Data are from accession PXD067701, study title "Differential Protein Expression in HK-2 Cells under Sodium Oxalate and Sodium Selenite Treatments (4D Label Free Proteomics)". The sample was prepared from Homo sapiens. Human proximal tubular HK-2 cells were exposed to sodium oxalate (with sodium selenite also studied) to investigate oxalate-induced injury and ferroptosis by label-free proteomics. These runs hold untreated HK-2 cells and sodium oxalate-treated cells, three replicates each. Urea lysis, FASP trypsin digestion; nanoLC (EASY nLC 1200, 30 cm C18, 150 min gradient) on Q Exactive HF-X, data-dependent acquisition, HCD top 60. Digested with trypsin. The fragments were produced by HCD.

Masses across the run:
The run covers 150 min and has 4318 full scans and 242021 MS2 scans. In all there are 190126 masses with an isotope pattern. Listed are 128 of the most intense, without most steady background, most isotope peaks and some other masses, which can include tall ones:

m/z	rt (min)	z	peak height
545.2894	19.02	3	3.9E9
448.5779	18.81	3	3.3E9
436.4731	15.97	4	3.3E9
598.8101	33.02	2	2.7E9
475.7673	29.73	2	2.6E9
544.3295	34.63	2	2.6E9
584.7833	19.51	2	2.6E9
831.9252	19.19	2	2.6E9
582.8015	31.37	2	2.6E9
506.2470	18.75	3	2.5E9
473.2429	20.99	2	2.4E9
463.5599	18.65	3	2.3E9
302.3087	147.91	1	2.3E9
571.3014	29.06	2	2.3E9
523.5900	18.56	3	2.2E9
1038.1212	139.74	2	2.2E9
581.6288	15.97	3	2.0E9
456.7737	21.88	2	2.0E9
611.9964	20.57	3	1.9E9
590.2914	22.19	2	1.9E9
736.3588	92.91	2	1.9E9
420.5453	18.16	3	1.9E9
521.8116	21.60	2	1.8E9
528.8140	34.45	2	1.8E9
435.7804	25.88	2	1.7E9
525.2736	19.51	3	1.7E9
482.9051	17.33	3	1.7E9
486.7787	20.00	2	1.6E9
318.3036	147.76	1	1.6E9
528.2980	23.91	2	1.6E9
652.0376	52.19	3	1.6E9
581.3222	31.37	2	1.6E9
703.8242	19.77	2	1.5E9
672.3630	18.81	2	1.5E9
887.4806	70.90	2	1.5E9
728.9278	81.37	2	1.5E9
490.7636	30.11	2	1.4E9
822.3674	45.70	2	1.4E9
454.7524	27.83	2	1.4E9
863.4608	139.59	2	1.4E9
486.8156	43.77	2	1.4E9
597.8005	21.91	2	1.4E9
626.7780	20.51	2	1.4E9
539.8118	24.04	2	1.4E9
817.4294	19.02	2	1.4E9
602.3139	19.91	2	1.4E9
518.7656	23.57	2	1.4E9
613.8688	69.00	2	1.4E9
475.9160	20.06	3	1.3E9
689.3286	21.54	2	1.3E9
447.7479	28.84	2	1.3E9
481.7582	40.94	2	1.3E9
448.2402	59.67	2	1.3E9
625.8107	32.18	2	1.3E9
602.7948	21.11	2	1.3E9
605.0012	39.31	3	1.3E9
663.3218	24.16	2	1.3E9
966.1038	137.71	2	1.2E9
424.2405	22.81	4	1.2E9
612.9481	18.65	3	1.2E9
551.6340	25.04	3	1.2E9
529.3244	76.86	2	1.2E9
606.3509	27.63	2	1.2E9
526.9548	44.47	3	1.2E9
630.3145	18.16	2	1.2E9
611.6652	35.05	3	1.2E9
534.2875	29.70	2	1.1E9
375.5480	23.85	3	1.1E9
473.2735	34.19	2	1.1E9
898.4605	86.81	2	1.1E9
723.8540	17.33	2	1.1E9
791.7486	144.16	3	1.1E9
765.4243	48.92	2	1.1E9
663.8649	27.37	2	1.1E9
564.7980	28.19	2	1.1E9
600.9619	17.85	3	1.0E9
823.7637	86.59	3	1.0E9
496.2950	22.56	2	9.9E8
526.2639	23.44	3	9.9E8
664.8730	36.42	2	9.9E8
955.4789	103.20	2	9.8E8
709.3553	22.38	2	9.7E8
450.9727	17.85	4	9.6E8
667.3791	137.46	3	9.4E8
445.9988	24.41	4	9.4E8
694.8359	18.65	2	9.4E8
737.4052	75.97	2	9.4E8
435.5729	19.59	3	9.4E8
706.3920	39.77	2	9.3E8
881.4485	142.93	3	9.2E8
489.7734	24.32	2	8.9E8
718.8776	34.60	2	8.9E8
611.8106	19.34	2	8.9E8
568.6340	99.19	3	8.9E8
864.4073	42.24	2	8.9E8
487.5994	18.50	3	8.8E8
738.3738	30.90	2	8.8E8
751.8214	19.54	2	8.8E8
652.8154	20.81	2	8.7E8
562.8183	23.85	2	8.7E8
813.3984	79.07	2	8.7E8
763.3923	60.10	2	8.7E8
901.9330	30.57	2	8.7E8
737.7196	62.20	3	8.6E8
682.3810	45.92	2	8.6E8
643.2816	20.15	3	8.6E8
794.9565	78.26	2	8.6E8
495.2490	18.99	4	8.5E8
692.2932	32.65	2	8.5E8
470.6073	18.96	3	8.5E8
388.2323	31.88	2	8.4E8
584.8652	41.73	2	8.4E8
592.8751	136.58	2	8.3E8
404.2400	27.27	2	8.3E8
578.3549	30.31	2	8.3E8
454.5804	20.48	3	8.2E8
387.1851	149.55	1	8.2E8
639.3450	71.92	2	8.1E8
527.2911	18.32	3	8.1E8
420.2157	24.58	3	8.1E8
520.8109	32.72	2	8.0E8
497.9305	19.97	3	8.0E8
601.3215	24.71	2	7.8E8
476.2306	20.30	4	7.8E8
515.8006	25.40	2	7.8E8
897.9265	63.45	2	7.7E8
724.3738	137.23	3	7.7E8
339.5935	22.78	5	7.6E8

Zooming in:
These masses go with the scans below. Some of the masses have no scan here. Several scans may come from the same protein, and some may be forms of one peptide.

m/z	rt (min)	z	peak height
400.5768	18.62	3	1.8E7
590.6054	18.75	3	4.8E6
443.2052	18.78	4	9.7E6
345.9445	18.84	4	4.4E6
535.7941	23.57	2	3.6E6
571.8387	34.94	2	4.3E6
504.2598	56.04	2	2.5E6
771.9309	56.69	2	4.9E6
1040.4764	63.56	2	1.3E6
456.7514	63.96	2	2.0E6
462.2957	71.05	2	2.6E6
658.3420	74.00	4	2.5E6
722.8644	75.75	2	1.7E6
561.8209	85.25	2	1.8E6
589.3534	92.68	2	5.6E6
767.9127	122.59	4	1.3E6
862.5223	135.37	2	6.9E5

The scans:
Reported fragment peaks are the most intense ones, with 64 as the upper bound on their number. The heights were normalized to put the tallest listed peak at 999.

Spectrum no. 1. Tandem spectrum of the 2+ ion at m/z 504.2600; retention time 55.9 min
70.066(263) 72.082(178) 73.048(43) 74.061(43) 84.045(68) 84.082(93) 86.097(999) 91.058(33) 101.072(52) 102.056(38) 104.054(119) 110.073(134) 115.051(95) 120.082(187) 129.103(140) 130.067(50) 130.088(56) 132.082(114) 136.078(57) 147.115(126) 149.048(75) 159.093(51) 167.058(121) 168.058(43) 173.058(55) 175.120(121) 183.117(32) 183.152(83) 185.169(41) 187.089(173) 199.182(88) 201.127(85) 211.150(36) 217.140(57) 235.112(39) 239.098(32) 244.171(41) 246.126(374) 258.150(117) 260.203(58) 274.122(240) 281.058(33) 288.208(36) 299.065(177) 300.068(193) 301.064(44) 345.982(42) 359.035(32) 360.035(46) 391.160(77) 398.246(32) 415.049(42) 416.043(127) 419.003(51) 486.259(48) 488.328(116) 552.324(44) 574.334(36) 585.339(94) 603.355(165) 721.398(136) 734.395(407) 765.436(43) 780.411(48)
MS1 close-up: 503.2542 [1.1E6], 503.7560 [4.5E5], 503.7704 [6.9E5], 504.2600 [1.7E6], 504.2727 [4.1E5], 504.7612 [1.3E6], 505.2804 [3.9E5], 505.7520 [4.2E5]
Annotated peaks: 175.120 (y1 +R), 288.208 (y2 +I), 488.328 (y4 +TV), 603.355 (y5 +D), 734.395 (y6 +M), 274.122 (b2 +SW), 585.339 (y5-H2O), 246.126 (a2), 183.117 (internal-TV-H2O), 201.127 (internal-TV), 72.082 (imm(V)), 74.061 (imm(T)), 86.097 (imm(L/I)), 104.054 (imm(M)), 159.093 (imm(W))
Assignment: SWMDTVIR
Confidence: confident

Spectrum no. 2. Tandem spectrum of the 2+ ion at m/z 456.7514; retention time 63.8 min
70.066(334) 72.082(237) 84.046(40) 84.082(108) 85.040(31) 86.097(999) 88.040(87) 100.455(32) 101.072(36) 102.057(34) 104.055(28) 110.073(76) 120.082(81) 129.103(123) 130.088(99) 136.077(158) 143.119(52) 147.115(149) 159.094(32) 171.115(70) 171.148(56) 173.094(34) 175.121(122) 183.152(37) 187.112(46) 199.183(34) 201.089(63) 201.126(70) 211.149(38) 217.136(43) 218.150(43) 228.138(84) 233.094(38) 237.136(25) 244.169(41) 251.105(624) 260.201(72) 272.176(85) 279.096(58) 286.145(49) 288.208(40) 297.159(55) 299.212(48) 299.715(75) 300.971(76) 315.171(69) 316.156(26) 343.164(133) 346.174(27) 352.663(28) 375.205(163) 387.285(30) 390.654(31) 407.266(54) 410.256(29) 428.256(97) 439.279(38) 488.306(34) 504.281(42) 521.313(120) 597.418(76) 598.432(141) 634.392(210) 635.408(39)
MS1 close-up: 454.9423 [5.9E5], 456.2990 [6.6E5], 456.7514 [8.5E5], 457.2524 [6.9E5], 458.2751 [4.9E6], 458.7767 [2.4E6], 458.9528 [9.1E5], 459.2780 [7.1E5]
Annotated peaks: 147.115 (y1 +K), 260.201 (y2 +L), 407.266 (y3 +F), 521.313 (y4 +N), 634.392 (y5 +I), 279.096 (b2 +DY), 129.103 (y1-H2O), 130.088 (y1-NH3), 504.281 (y4-NH3), 88.040 (a1), 251.105 (a2), 375.205 (internal-INF), 84.082 (imm(K-NH3)), 86.097 (imm(L/I)), 120.082 (imm(F)), 136.077 (imm(Y))
Assignment: DYINFLK
Confidence: confident

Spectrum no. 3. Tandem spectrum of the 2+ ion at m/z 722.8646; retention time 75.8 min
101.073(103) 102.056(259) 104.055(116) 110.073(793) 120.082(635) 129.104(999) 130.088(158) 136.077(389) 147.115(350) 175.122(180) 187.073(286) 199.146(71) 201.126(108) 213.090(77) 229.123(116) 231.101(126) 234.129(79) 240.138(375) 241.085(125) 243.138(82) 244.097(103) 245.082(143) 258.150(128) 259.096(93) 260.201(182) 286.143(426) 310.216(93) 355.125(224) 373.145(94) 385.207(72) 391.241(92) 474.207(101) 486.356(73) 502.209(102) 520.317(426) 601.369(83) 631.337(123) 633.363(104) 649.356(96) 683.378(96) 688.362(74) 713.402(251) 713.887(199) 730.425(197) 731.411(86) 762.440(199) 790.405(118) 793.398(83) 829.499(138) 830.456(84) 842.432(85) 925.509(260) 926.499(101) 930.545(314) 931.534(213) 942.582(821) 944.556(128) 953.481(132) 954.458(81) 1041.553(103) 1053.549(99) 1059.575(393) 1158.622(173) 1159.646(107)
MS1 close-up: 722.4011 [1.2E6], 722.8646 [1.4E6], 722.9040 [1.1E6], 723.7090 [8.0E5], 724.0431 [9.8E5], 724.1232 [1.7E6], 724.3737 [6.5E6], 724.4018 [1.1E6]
Annotated peaks: 147.115 (y1 +K), 260.201 (y2 +L), 520.317 (y4 +PY), 649.356 (y5 +E), 762.440 (y6 +L), 925.509 (y7 +Y), 259.096 (b2 +EE), 373.145 (b3 +N), 129.104 (y1-H2O), 130.088 (y1-NH3), 631.337 (y5-H2O), 241.085 (b2-H2O), 355.125 (b3-H2O), 102.056 (a1), 231.101 (a2), 120.082 (imm(F)), 136.077 (imm(Y))
Assignment: EENFYLEPYLK
Confidence: confident

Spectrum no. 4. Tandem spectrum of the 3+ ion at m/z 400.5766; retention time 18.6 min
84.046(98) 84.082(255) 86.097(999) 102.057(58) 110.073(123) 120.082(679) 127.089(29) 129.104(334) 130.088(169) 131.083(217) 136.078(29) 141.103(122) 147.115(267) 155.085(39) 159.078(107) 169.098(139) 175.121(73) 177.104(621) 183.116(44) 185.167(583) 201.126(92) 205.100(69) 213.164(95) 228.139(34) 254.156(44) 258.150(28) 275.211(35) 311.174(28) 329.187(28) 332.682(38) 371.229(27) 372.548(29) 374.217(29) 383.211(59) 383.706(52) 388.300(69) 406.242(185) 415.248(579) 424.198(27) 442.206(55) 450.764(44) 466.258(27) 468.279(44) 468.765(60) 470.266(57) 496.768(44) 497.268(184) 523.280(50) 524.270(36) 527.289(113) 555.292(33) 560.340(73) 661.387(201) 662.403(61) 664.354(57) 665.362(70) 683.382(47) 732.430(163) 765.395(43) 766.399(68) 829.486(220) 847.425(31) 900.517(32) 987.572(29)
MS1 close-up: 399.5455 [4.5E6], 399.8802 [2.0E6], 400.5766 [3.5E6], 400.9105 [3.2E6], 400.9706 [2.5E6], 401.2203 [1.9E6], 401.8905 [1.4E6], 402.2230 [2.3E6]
Annotated peaks: 147.115 (y1 +K), 131.083 (y2^2 +N), 829.486 (y7), 415.248 (y7^2), 900.517 (y8 +A), 450.764 (y8^2), 201.126 (b2 +SL), 371.229 (b4 +VA), 129.104 (y1-H2O), 130.088 (y1-NH3), 683.382 (y6-H2O), 406.242 (y7-H2O^2), 183.116 (b2-H2O), 311.174 (internal-AKE-H2O), 329.187 (internal-AKE), 84.046 (imm(E-H2O)), 84.082 (imm(K-NH3)), 86.097 (imm(L/I)), 102.057 (imm(E))
Assignment: SLVAKEIPTNK
Confidence: fairly confident

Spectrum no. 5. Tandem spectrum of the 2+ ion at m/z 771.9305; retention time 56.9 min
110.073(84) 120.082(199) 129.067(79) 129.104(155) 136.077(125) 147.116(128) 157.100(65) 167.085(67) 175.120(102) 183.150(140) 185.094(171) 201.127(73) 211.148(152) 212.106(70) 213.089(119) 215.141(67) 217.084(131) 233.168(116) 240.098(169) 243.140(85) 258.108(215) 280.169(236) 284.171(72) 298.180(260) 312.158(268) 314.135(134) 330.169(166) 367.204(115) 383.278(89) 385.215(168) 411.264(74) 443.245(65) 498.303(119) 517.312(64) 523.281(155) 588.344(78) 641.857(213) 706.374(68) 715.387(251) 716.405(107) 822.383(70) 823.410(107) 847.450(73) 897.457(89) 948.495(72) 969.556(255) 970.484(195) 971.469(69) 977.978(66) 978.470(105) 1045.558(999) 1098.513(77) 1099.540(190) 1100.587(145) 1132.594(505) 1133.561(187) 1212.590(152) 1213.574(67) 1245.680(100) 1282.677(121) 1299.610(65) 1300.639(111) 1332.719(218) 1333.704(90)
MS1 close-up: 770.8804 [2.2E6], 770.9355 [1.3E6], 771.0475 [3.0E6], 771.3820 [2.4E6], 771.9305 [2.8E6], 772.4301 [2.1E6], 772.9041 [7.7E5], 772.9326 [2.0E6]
Annotated peaks: 175.120 (y1 +R), 517.312 (y5), 588.344 (y6 +A), 716.405 (y7 +Q), 847.450 (y8 +M), 948.495 (y9 +T), 1045.558 (y10 +P), 523.281 (y10^2), 1132.594 (y11 +S), 1245.680 (y12 +L), 1332.719 (y13 +S), 715.387 (y14^2 +P), 211.148 (b2 +LP), 298.180 (b3 +S), 411.264 (b4 +L), 498.303 (b5 +S), 706.374 (y14-H2O^2), 280.169 (b3-H2O), 183.150 (a2), 385.215 (internal-PSLS)
Assignment: LPSLSPTMQAGTIAR
Confidence: confident

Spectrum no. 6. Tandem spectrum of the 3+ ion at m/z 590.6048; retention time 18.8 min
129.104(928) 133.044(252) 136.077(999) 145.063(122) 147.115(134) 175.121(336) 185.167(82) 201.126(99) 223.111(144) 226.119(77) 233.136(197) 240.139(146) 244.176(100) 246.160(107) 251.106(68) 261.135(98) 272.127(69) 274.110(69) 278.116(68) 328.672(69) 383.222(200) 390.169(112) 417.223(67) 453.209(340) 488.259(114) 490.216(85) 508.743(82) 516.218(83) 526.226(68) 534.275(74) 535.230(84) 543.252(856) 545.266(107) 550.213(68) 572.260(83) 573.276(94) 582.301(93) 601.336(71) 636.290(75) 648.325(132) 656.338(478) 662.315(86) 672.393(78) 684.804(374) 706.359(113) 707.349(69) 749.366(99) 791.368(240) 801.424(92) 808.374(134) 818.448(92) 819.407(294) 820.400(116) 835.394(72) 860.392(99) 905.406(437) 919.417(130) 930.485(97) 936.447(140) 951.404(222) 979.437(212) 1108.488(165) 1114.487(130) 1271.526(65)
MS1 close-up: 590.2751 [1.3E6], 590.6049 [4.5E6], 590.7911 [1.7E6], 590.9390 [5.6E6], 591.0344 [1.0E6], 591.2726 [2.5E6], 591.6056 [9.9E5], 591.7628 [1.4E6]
Annotated peaks: 175.121 (y1 +R), 246.160 (y2 +A), 383.222 (y3 +H), 543.252 (y4 +C[+57.0215]), 272.127 (y4^2), 656.338 (y5 +I), 328.672 (y5^2), 819.407 (y6 +Y), 979.437 (y7 +C[+57.0215]), 490.216 (y7^2), 1108.488 (y8 +E), 1271.526 (y9 +Y), 684.804 (y10^2 +P), 145.063 (b2 +SG), 274.110 (b3 +E), 662.315 (b6 +KPY), 791.368 (b7 +E), 951.404 (b8 +C[+57.0215]), 1114.487 (b9 +Y), 526.226 (y4-NH3), 390.169 (internal-PYE), 133.044 (imm(C(cam))), 136.077 (imm(Y))
Assignment: SGEKPYEC[+57.0215]YIC[+57.0215]HAR
Confidence: confident

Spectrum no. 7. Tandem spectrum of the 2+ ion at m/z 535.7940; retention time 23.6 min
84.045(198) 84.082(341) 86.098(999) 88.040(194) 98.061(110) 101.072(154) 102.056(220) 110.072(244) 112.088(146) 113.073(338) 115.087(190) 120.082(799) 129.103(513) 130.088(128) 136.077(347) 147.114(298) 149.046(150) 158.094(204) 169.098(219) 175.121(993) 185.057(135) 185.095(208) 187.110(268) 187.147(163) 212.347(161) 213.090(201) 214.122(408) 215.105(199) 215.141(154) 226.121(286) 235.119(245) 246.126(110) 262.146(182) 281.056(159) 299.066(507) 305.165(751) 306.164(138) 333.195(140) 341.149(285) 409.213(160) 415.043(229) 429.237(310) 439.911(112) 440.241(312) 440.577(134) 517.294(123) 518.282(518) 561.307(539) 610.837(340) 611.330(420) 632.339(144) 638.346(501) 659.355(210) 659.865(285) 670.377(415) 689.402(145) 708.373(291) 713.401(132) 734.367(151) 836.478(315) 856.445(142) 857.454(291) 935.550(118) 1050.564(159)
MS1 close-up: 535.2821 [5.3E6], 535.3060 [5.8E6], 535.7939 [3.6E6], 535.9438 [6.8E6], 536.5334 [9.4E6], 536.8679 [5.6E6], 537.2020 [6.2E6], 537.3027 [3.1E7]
Annotated peaks: -
Assignment: no confident match

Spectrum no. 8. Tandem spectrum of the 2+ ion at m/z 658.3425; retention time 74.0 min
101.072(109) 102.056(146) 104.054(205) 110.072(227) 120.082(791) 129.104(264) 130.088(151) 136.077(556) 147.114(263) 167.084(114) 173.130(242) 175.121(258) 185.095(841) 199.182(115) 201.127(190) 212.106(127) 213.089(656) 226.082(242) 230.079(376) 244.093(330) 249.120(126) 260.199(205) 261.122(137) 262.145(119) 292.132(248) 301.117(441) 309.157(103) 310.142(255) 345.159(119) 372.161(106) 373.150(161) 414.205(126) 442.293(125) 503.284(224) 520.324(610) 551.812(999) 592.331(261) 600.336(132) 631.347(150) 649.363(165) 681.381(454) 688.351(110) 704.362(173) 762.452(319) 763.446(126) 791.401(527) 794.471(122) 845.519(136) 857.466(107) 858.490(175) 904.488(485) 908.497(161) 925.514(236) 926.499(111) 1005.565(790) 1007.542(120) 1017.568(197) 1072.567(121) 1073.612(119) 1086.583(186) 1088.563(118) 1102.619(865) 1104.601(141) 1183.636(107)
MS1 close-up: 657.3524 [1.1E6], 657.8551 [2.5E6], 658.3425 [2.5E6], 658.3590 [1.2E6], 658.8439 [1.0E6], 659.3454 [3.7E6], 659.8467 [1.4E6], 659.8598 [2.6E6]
Compared with scan 3, this peptide measures about 129.04 Da lighter. Recurring here: that scan's y1, y2, y4, y5, y6 and y7. Shifted by that mass: that scan's b3 to 244.093 (b2 here).
Annotated peaks: 147.114 (y1 +K), 260.199 (y2 +L), 520.324 (y4 +PY), 649.363 (y5 +E), 762.452 (y6 +L), 925.514 (y7 +Y), 1072.567 (y8 +F), 244.093 (b2 +EN), 129.104 (y1-H2O), 130.088 (y1-NH3), 503.284 (y4-NH3), 631.347 (y5-H2O), 908.497 (y7-NH3), 226.082 (b2-H2O), 373.150 (b3-H2O), 102.056 (a1), 120.082 (imm(F)), 136.077 (imm(Y))
Assignment: ENFYLEPYLK
Confidence: confident

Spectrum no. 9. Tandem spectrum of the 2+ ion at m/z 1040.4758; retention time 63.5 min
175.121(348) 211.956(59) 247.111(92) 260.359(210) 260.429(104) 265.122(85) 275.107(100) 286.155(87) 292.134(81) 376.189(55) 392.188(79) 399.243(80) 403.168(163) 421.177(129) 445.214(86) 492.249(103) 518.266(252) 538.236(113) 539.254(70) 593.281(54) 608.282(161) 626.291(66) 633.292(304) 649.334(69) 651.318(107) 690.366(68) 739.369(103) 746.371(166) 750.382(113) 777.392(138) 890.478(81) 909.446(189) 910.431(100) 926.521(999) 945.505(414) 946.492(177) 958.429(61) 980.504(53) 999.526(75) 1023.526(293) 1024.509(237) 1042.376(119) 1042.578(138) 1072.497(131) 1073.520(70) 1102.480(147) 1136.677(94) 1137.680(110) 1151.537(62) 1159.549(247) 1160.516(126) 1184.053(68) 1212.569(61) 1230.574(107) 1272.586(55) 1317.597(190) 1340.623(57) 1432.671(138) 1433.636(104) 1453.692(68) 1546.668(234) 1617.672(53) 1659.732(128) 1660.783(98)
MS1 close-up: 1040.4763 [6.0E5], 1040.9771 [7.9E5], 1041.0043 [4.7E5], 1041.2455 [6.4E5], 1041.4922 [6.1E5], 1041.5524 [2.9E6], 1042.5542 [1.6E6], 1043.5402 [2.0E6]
Annotated peaks: 175.121 (y1 +R), 518.266 (y4 +DLD), 633.292 (y5 +N[+0.9840]), 746.371 (y6 +L), 909.446 (y7 +Y), 1072.497 (y8 +Y), 1159.549 (y9 +S), 1230.574 (y10 +A), 1317.597 (y11 +S), 1546.668 (y13 +ND), 1659.732 (y14 +L), 421.177 (b3 +EYQ), 1212.569 (y10-H2O), 275.107 (b2-H2O), 403.168 (b3-H2O), 265.122 (a2), 392.188 (internal-YLN[+0.9840])
Assignment: EYQLNDSASYYLN[+0.9840]DLDR
Confidence: confident

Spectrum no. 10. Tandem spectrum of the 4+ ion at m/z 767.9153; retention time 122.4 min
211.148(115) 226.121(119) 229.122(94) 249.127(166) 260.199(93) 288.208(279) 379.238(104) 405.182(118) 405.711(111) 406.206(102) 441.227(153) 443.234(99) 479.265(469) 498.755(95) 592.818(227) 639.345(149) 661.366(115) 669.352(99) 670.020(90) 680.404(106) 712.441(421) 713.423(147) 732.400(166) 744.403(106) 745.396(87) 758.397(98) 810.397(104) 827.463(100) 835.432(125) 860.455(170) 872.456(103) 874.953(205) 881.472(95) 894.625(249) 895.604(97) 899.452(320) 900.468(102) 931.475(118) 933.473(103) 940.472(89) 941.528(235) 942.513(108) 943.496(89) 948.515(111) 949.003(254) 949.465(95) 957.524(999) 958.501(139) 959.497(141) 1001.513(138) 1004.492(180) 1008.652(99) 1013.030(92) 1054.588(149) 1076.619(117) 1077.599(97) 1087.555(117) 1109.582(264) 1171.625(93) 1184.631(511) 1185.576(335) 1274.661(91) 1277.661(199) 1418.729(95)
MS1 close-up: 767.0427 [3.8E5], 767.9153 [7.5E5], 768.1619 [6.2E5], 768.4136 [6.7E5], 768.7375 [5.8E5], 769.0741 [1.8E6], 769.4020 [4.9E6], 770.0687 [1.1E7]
Annotated peaks: 288.208 (y2 +LR), 712.441 (y6), 872.456 (y7 +C[+57.0215]), 959.497 (y8 +S), 1087.555 (y10 +GA), 1184.631 (y11 +P), 592.818 (y11^2), 1418.729 (y13 +SF), 899.452 (b8), 498.755 (b9^2 +P), 1109.582 (b10 +L), 1277.661 (b12 +PA), 639.345 (b12^2), 744.403 (b14^2 +PL), 810.397 (b7-H2O), 405.711 (b7-H2O^2), 441.227 (b8-H2O^2), 860.455 (b16-H2O^2), 226.121 (internal-PGA), 379.238 (internal-APLP)
Assignment: HHPQQLSAPLPAPLYSFPGASC[+57.0215]PVLDLR
Confidence: fairly confident

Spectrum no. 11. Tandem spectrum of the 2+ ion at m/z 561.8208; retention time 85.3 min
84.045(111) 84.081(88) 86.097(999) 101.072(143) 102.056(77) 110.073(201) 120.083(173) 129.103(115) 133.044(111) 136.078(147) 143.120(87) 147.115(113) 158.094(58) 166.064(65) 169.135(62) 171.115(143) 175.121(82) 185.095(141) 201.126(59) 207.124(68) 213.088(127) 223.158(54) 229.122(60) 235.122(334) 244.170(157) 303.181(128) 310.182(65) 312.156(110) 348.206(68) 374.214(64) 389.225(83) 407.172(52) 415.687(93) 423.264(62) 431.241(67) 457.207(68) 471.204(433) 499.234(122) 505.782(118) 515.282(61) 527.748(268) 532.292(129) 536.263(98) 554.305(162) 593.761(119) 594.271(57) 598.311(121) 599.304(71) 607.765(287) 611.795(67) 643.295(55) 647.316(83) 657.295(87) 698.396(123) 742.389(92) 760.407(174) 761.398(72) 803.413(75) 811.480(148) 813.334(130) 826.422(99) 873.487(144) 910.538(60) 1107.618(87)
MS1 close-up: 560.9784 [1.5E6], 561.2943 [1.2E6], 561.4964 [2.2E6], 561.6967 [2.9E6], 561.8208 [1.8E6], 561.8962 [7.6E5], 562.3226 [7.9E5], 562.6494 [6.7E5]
Annotated peaks: 147.115 (y1 +K), 310.182 (y2 +Y), 423.264 (y3 +L), 698.396 (y5 +FQ), 811.480 (y6 +L), 910.538 (y7 +V), 213.088 (b2 +DP), 312.156 (b3 +V), 129.103 (y1-H2O), 554.305 (b5-H2O), 185.095 (a2), 389.225 (internal-LFQ), 84.045 (imm(Q-NH3)), 84.081 (imm(K-NH3)), 86.097 (imm(L/I)), 101.072 (imm(Q)), 120.083 (imm(F)), 136.078 (imm(Y))
Assignment: DPVLFQLYK
Confidence: leaning

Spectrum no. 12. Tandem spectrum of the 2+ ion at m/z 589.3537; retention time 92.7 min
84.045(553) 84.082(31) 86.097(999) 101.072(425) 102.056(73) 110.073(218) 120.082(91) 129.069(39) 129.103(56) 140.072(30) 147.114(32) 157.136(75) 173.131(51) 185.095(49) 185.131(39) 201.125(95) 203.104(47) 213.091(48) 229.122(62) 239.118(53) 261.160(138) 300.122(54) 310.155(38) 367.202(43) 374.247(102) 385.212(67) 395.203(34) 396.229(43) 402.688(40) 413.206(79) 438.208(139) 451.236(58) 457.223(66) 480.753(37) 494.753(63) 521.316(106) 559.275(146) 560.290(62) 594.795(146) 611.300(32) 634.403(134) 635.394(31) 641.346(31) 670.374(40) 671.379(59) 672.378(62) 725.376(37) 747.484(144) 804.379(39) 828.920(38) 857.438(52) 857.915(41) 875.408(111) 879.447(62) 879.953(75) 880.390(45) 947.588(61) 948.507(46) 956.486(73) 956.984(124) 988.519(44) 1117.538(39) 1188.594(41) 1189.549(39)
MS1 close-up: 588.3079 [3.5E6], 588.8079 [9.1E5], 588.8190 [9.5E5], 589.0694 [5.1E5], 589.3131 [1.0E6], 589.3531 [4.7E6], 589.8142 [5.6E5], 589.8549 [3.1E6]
Annotated peaks: 147.114 (y1 +K), 261.160 (y2 +N), 374.247 (y3 +L), 521.316 (y4 +F), 634.403 (y5 +L), 747.484 (y6 +I), 947.588 (y8 +SI), 129.103 (y1-H2O), 213.091 (b2-H2O), 300.122 (b3-H2O), 413.206 (b4-H2O), 102.056 (a1), 203.104 (a2), 84.045 (imm(E-H2O)), 84.082 (imm(K-NH3)), 86.097 (imm(L/I)), 120.082 (imm(F))
Assignment: ETSIILFLNK
Confidence: confident

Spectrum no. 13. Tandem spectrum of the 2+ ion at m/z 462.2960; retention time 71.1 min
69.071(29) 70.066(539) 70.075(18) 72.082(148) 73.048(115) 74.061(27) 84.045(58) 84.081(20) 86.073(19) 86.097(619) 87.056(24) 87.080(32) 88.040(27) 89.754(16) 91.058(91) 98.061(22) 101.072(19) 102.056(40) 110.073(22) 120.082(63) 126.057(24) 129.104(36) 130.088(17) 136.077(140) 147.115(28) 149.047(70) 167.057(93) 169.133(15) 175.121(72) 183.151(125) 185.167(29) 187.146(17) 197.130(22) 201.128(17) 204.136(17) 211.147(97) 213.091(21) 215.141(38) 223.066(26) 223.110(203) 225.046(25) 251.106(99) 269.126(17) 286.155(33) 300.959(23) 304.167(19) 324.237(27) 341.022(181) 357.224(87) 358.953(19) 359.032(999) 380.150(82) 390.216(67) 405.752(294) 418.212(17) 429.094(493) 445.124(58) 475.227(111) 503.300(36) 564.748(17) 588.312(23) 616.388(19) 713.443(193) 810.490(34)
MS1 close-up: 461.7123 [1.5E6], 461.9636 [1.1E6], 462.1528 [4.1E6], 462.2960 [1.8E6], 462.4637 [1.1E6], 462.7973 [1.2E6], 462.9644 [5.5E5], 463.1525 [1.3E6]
Annotated peaks: 147.115 (y1 +K), 204.136 (y2 +G), 390.216 (y3 +W), 503.300 (y4 +I), 616.388 (y5 +L), 713.443 (y6 +P), 357.224 (y6^2), 810.490 (y7 +P), 405.752 (y7^2), 211.147 (b2 +IP), 129.104 (y1-H2O), 130.088 (y1-NH3), 183.151 (a2), 70.066 (imm(P)), 84.081 (imm(K-NH3)), 86.097 (imm(L/I))
Assignment: IPPLIWGK
Confidence: confident

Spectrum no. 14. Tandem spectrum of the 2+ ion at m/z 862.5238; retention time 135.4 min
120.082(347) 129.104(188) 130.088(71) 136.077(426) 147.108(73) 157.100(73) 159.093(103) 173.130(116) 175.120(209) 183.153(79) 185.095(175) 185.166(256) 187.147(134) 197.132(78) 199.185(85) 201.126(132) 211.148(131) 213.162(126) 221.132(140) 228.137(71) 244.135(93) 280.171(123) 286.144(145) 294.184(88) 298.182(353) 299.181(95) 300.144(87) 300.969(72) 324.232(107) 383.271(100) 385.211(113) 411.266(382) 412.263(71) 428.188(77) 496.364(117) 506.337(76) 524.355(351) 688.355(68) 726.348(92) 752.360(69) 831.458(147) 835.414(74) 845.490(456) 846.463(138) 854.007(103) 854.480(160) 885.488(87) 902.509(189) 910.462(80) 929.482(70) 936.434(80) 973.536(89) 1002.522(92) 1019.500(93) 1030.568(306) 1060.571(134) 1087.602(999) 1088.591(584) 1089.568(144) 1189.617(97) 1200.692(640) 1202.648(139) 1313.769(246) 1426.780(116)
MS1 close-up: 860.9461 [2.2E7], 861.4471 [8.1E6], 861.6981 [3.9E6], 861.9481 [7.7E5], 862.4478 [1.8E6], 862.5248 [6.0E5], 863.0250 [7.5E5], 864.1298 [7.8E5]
Annotated peaks: 175.120 (y1 +R), 831.458 (y7), 902.509 (y8 +A), 973.536 (y9 +A), 1030.568 (y10 +G), 1087.602 (y11 +G), 1200.692 (y12 +L), 1313.769 (y13 +L), 185.095 (b2 +SP), 298.182 (b3 +I), 411.266 (b4 +L), 524.355 (b5 +L), 885.488 (y8-NH3), 280.171 (b3-H2O), 506.337 (b5-H2O), 157.100 (a2), 383.271 (a4), 854.007 (parent-NH3^2), 228.137 (internal-LGG), 324.232 (internal-PIL)
Assignment: SPILLLGGAASTLLQNR
Confidence: confident

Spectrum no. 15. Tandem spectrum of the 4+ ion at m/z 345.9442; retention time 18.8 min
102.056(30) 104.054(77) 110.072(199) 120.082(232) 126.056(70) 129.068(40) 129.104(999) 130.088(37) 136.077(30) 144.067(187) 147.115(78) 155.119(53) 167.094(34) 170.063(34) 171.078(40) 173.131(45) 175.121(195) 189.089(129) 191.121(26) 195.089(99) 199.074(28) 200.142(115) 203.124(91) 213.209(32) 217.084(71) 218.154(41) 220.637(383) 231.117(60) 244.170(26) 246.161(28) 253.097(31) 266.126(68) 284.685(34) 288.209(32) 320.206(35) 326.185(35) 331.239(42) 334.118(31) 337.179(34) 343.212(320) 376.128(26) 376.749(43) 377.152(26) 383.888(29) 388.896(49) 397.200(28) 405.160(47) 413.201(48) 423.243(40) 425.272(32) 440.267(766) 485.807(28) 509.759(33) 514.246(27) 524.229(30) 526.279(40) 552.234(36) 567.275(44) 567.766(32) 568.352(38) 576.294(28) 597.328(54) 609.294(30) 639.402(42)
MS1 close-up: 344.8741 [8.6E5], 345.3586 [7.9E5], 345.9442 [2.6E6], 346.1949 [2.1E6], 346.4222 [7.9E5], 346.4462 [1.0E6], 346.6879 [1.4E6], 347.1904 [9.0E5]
Annotated peaks: 175.121 (y1 +R), 246.161 (y2 +A), 343.212 (y3 +P), 440.267 (y4 +P), 220.637 (y4^2), 284.685 (y5^2 +K), 639.402 (y6 +A), 320.206 (y6^2), 376.749 (y7^2 +L), 388.896 (y11^3), 217.084 (b2 +DT), 326.185 (y3-NH3), 423.243 (y4-NH3), 199.074 (b2-H2O), 189.089 (a2), 167.094 (internal-GH-CO), 195.089 (internal-GH), 200.142 (internal-AK), 266.126 (internal-GHA), 413.201 (internal-GHAF), 110.072 (imm(H)), 120.082 (imm(F))
Assignment: DTGHAFLAKPPAR
Confidence: confident

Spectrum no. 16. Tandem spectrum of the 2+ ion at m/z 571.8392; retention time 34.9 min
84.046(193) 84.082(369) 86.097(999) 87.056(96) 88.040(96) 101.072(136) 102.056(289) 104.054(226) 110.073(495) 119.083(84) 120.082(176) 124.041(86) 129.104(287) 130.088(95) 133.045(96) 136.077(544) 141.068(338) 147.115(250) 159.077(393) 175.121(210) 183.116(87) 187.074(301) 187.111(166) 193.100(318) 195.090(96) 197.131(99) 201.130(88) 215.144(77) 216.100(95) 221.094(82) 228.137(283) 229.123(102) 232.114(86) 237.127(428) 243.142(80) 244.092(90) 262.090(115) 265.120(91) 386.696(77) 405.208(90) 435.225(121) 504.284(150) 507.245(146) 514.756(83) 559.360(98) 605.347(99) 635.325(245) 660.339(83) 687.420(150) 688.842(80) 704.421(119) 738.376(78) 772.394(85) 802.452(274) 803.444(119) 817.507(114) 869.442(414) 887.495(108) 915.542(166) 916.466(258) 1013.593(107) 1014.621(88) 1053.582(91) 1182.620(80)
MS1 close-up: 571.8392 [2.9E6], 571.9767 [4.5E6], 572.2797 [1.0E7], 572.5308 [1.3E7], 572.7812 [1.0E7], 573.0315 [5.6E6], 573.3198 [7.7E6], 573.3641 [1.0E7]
Annotated peaks: 175.121 (y1 +R), 559.360 (y5), 687.420 (y6 +Q), 802.452 (y7 +D), 915.542 (y8 +I), 1014.621 (y9 +V), 228.137 (b3 +GAV), 101.072 (a2), 84.046 (imm(Q-NH3)), 86.097 (imm(L/I)), 88.040 (imm(D))
Assignment: GAVIDQGLITR
Confidence: fairly confident

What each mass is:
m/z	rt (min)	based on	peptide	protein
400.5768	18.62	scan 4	SLVAKEIPTNK	TTF2
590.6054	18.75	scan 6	SGEKPYEC[+57.0215]YIC[+57.0215]HAR	CTCF
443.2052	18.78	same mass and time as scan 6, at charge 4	SGEKPYEC[+57.0215]YIC[+57.0215]HAR	CTCF
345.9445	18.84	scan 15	DTGHAFLAKPPAR	NCOR2
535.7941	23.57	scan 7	unlabelled	-
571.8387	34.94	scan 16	GAVIDQGLITR	C11orf98
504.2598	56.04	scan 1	SWMDTVIR	DLAT
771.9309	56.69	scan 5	LPSLSPTMQAGTIAR	DLAT
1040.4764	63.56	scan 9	EYQLNDSASYYLN[+0.9840]DLDR	GNAI3
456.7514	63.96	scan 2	DYINFLK	CSTF3
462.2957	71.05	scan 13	IPPLIWGK	ABHD2
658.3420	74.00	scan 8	ENFYLEPYLK	UQCRB
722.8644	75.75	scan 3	EENFYLEPYLK	UQCRB
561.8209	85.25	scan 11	DPVLFQLYK (uncertain)	GTF2H1, if the peptide is right
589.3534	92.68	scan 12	ETSIILFLNK	GNAI3
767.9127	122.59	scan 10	HHPQQLSAPLPAPLYSFPGASC[+57.0215]PVLDLR	NCOR2
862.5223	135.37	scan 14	SPILLLGGAASTLLQNR	ILVBL

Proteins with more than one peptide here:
- Scans 1 and 5: 2 peptides of Dihydrolipoyllysine-residue acetyltransferase component of pyruvate dehydrogenase complex, mitochondrial (DLAT, P10515). These scans cover residues 96-110 and 497-504 of its 647 residues.
- Scans 3 and 8: 2 peptides of Cytochrome b-c1 complex subunit 7 (UQCRB, P14927). These scans cover residues 86-96 of its 111 residues.
- Scans 9 and 12: 2 peptides of Guanine nucleotide-binding protein G(i) subunit alpha-3 (GNAI3, P08754). These scans cover residues 145-161 and 261-270 of its 354 residues.
- Scans 10 and 15: 2 peptides of Nuclear receptor corepressor 2 (NCOR2, Q9Y618). These scans cover residues 1951-1963 and 2147-2174 of its 2514 residues.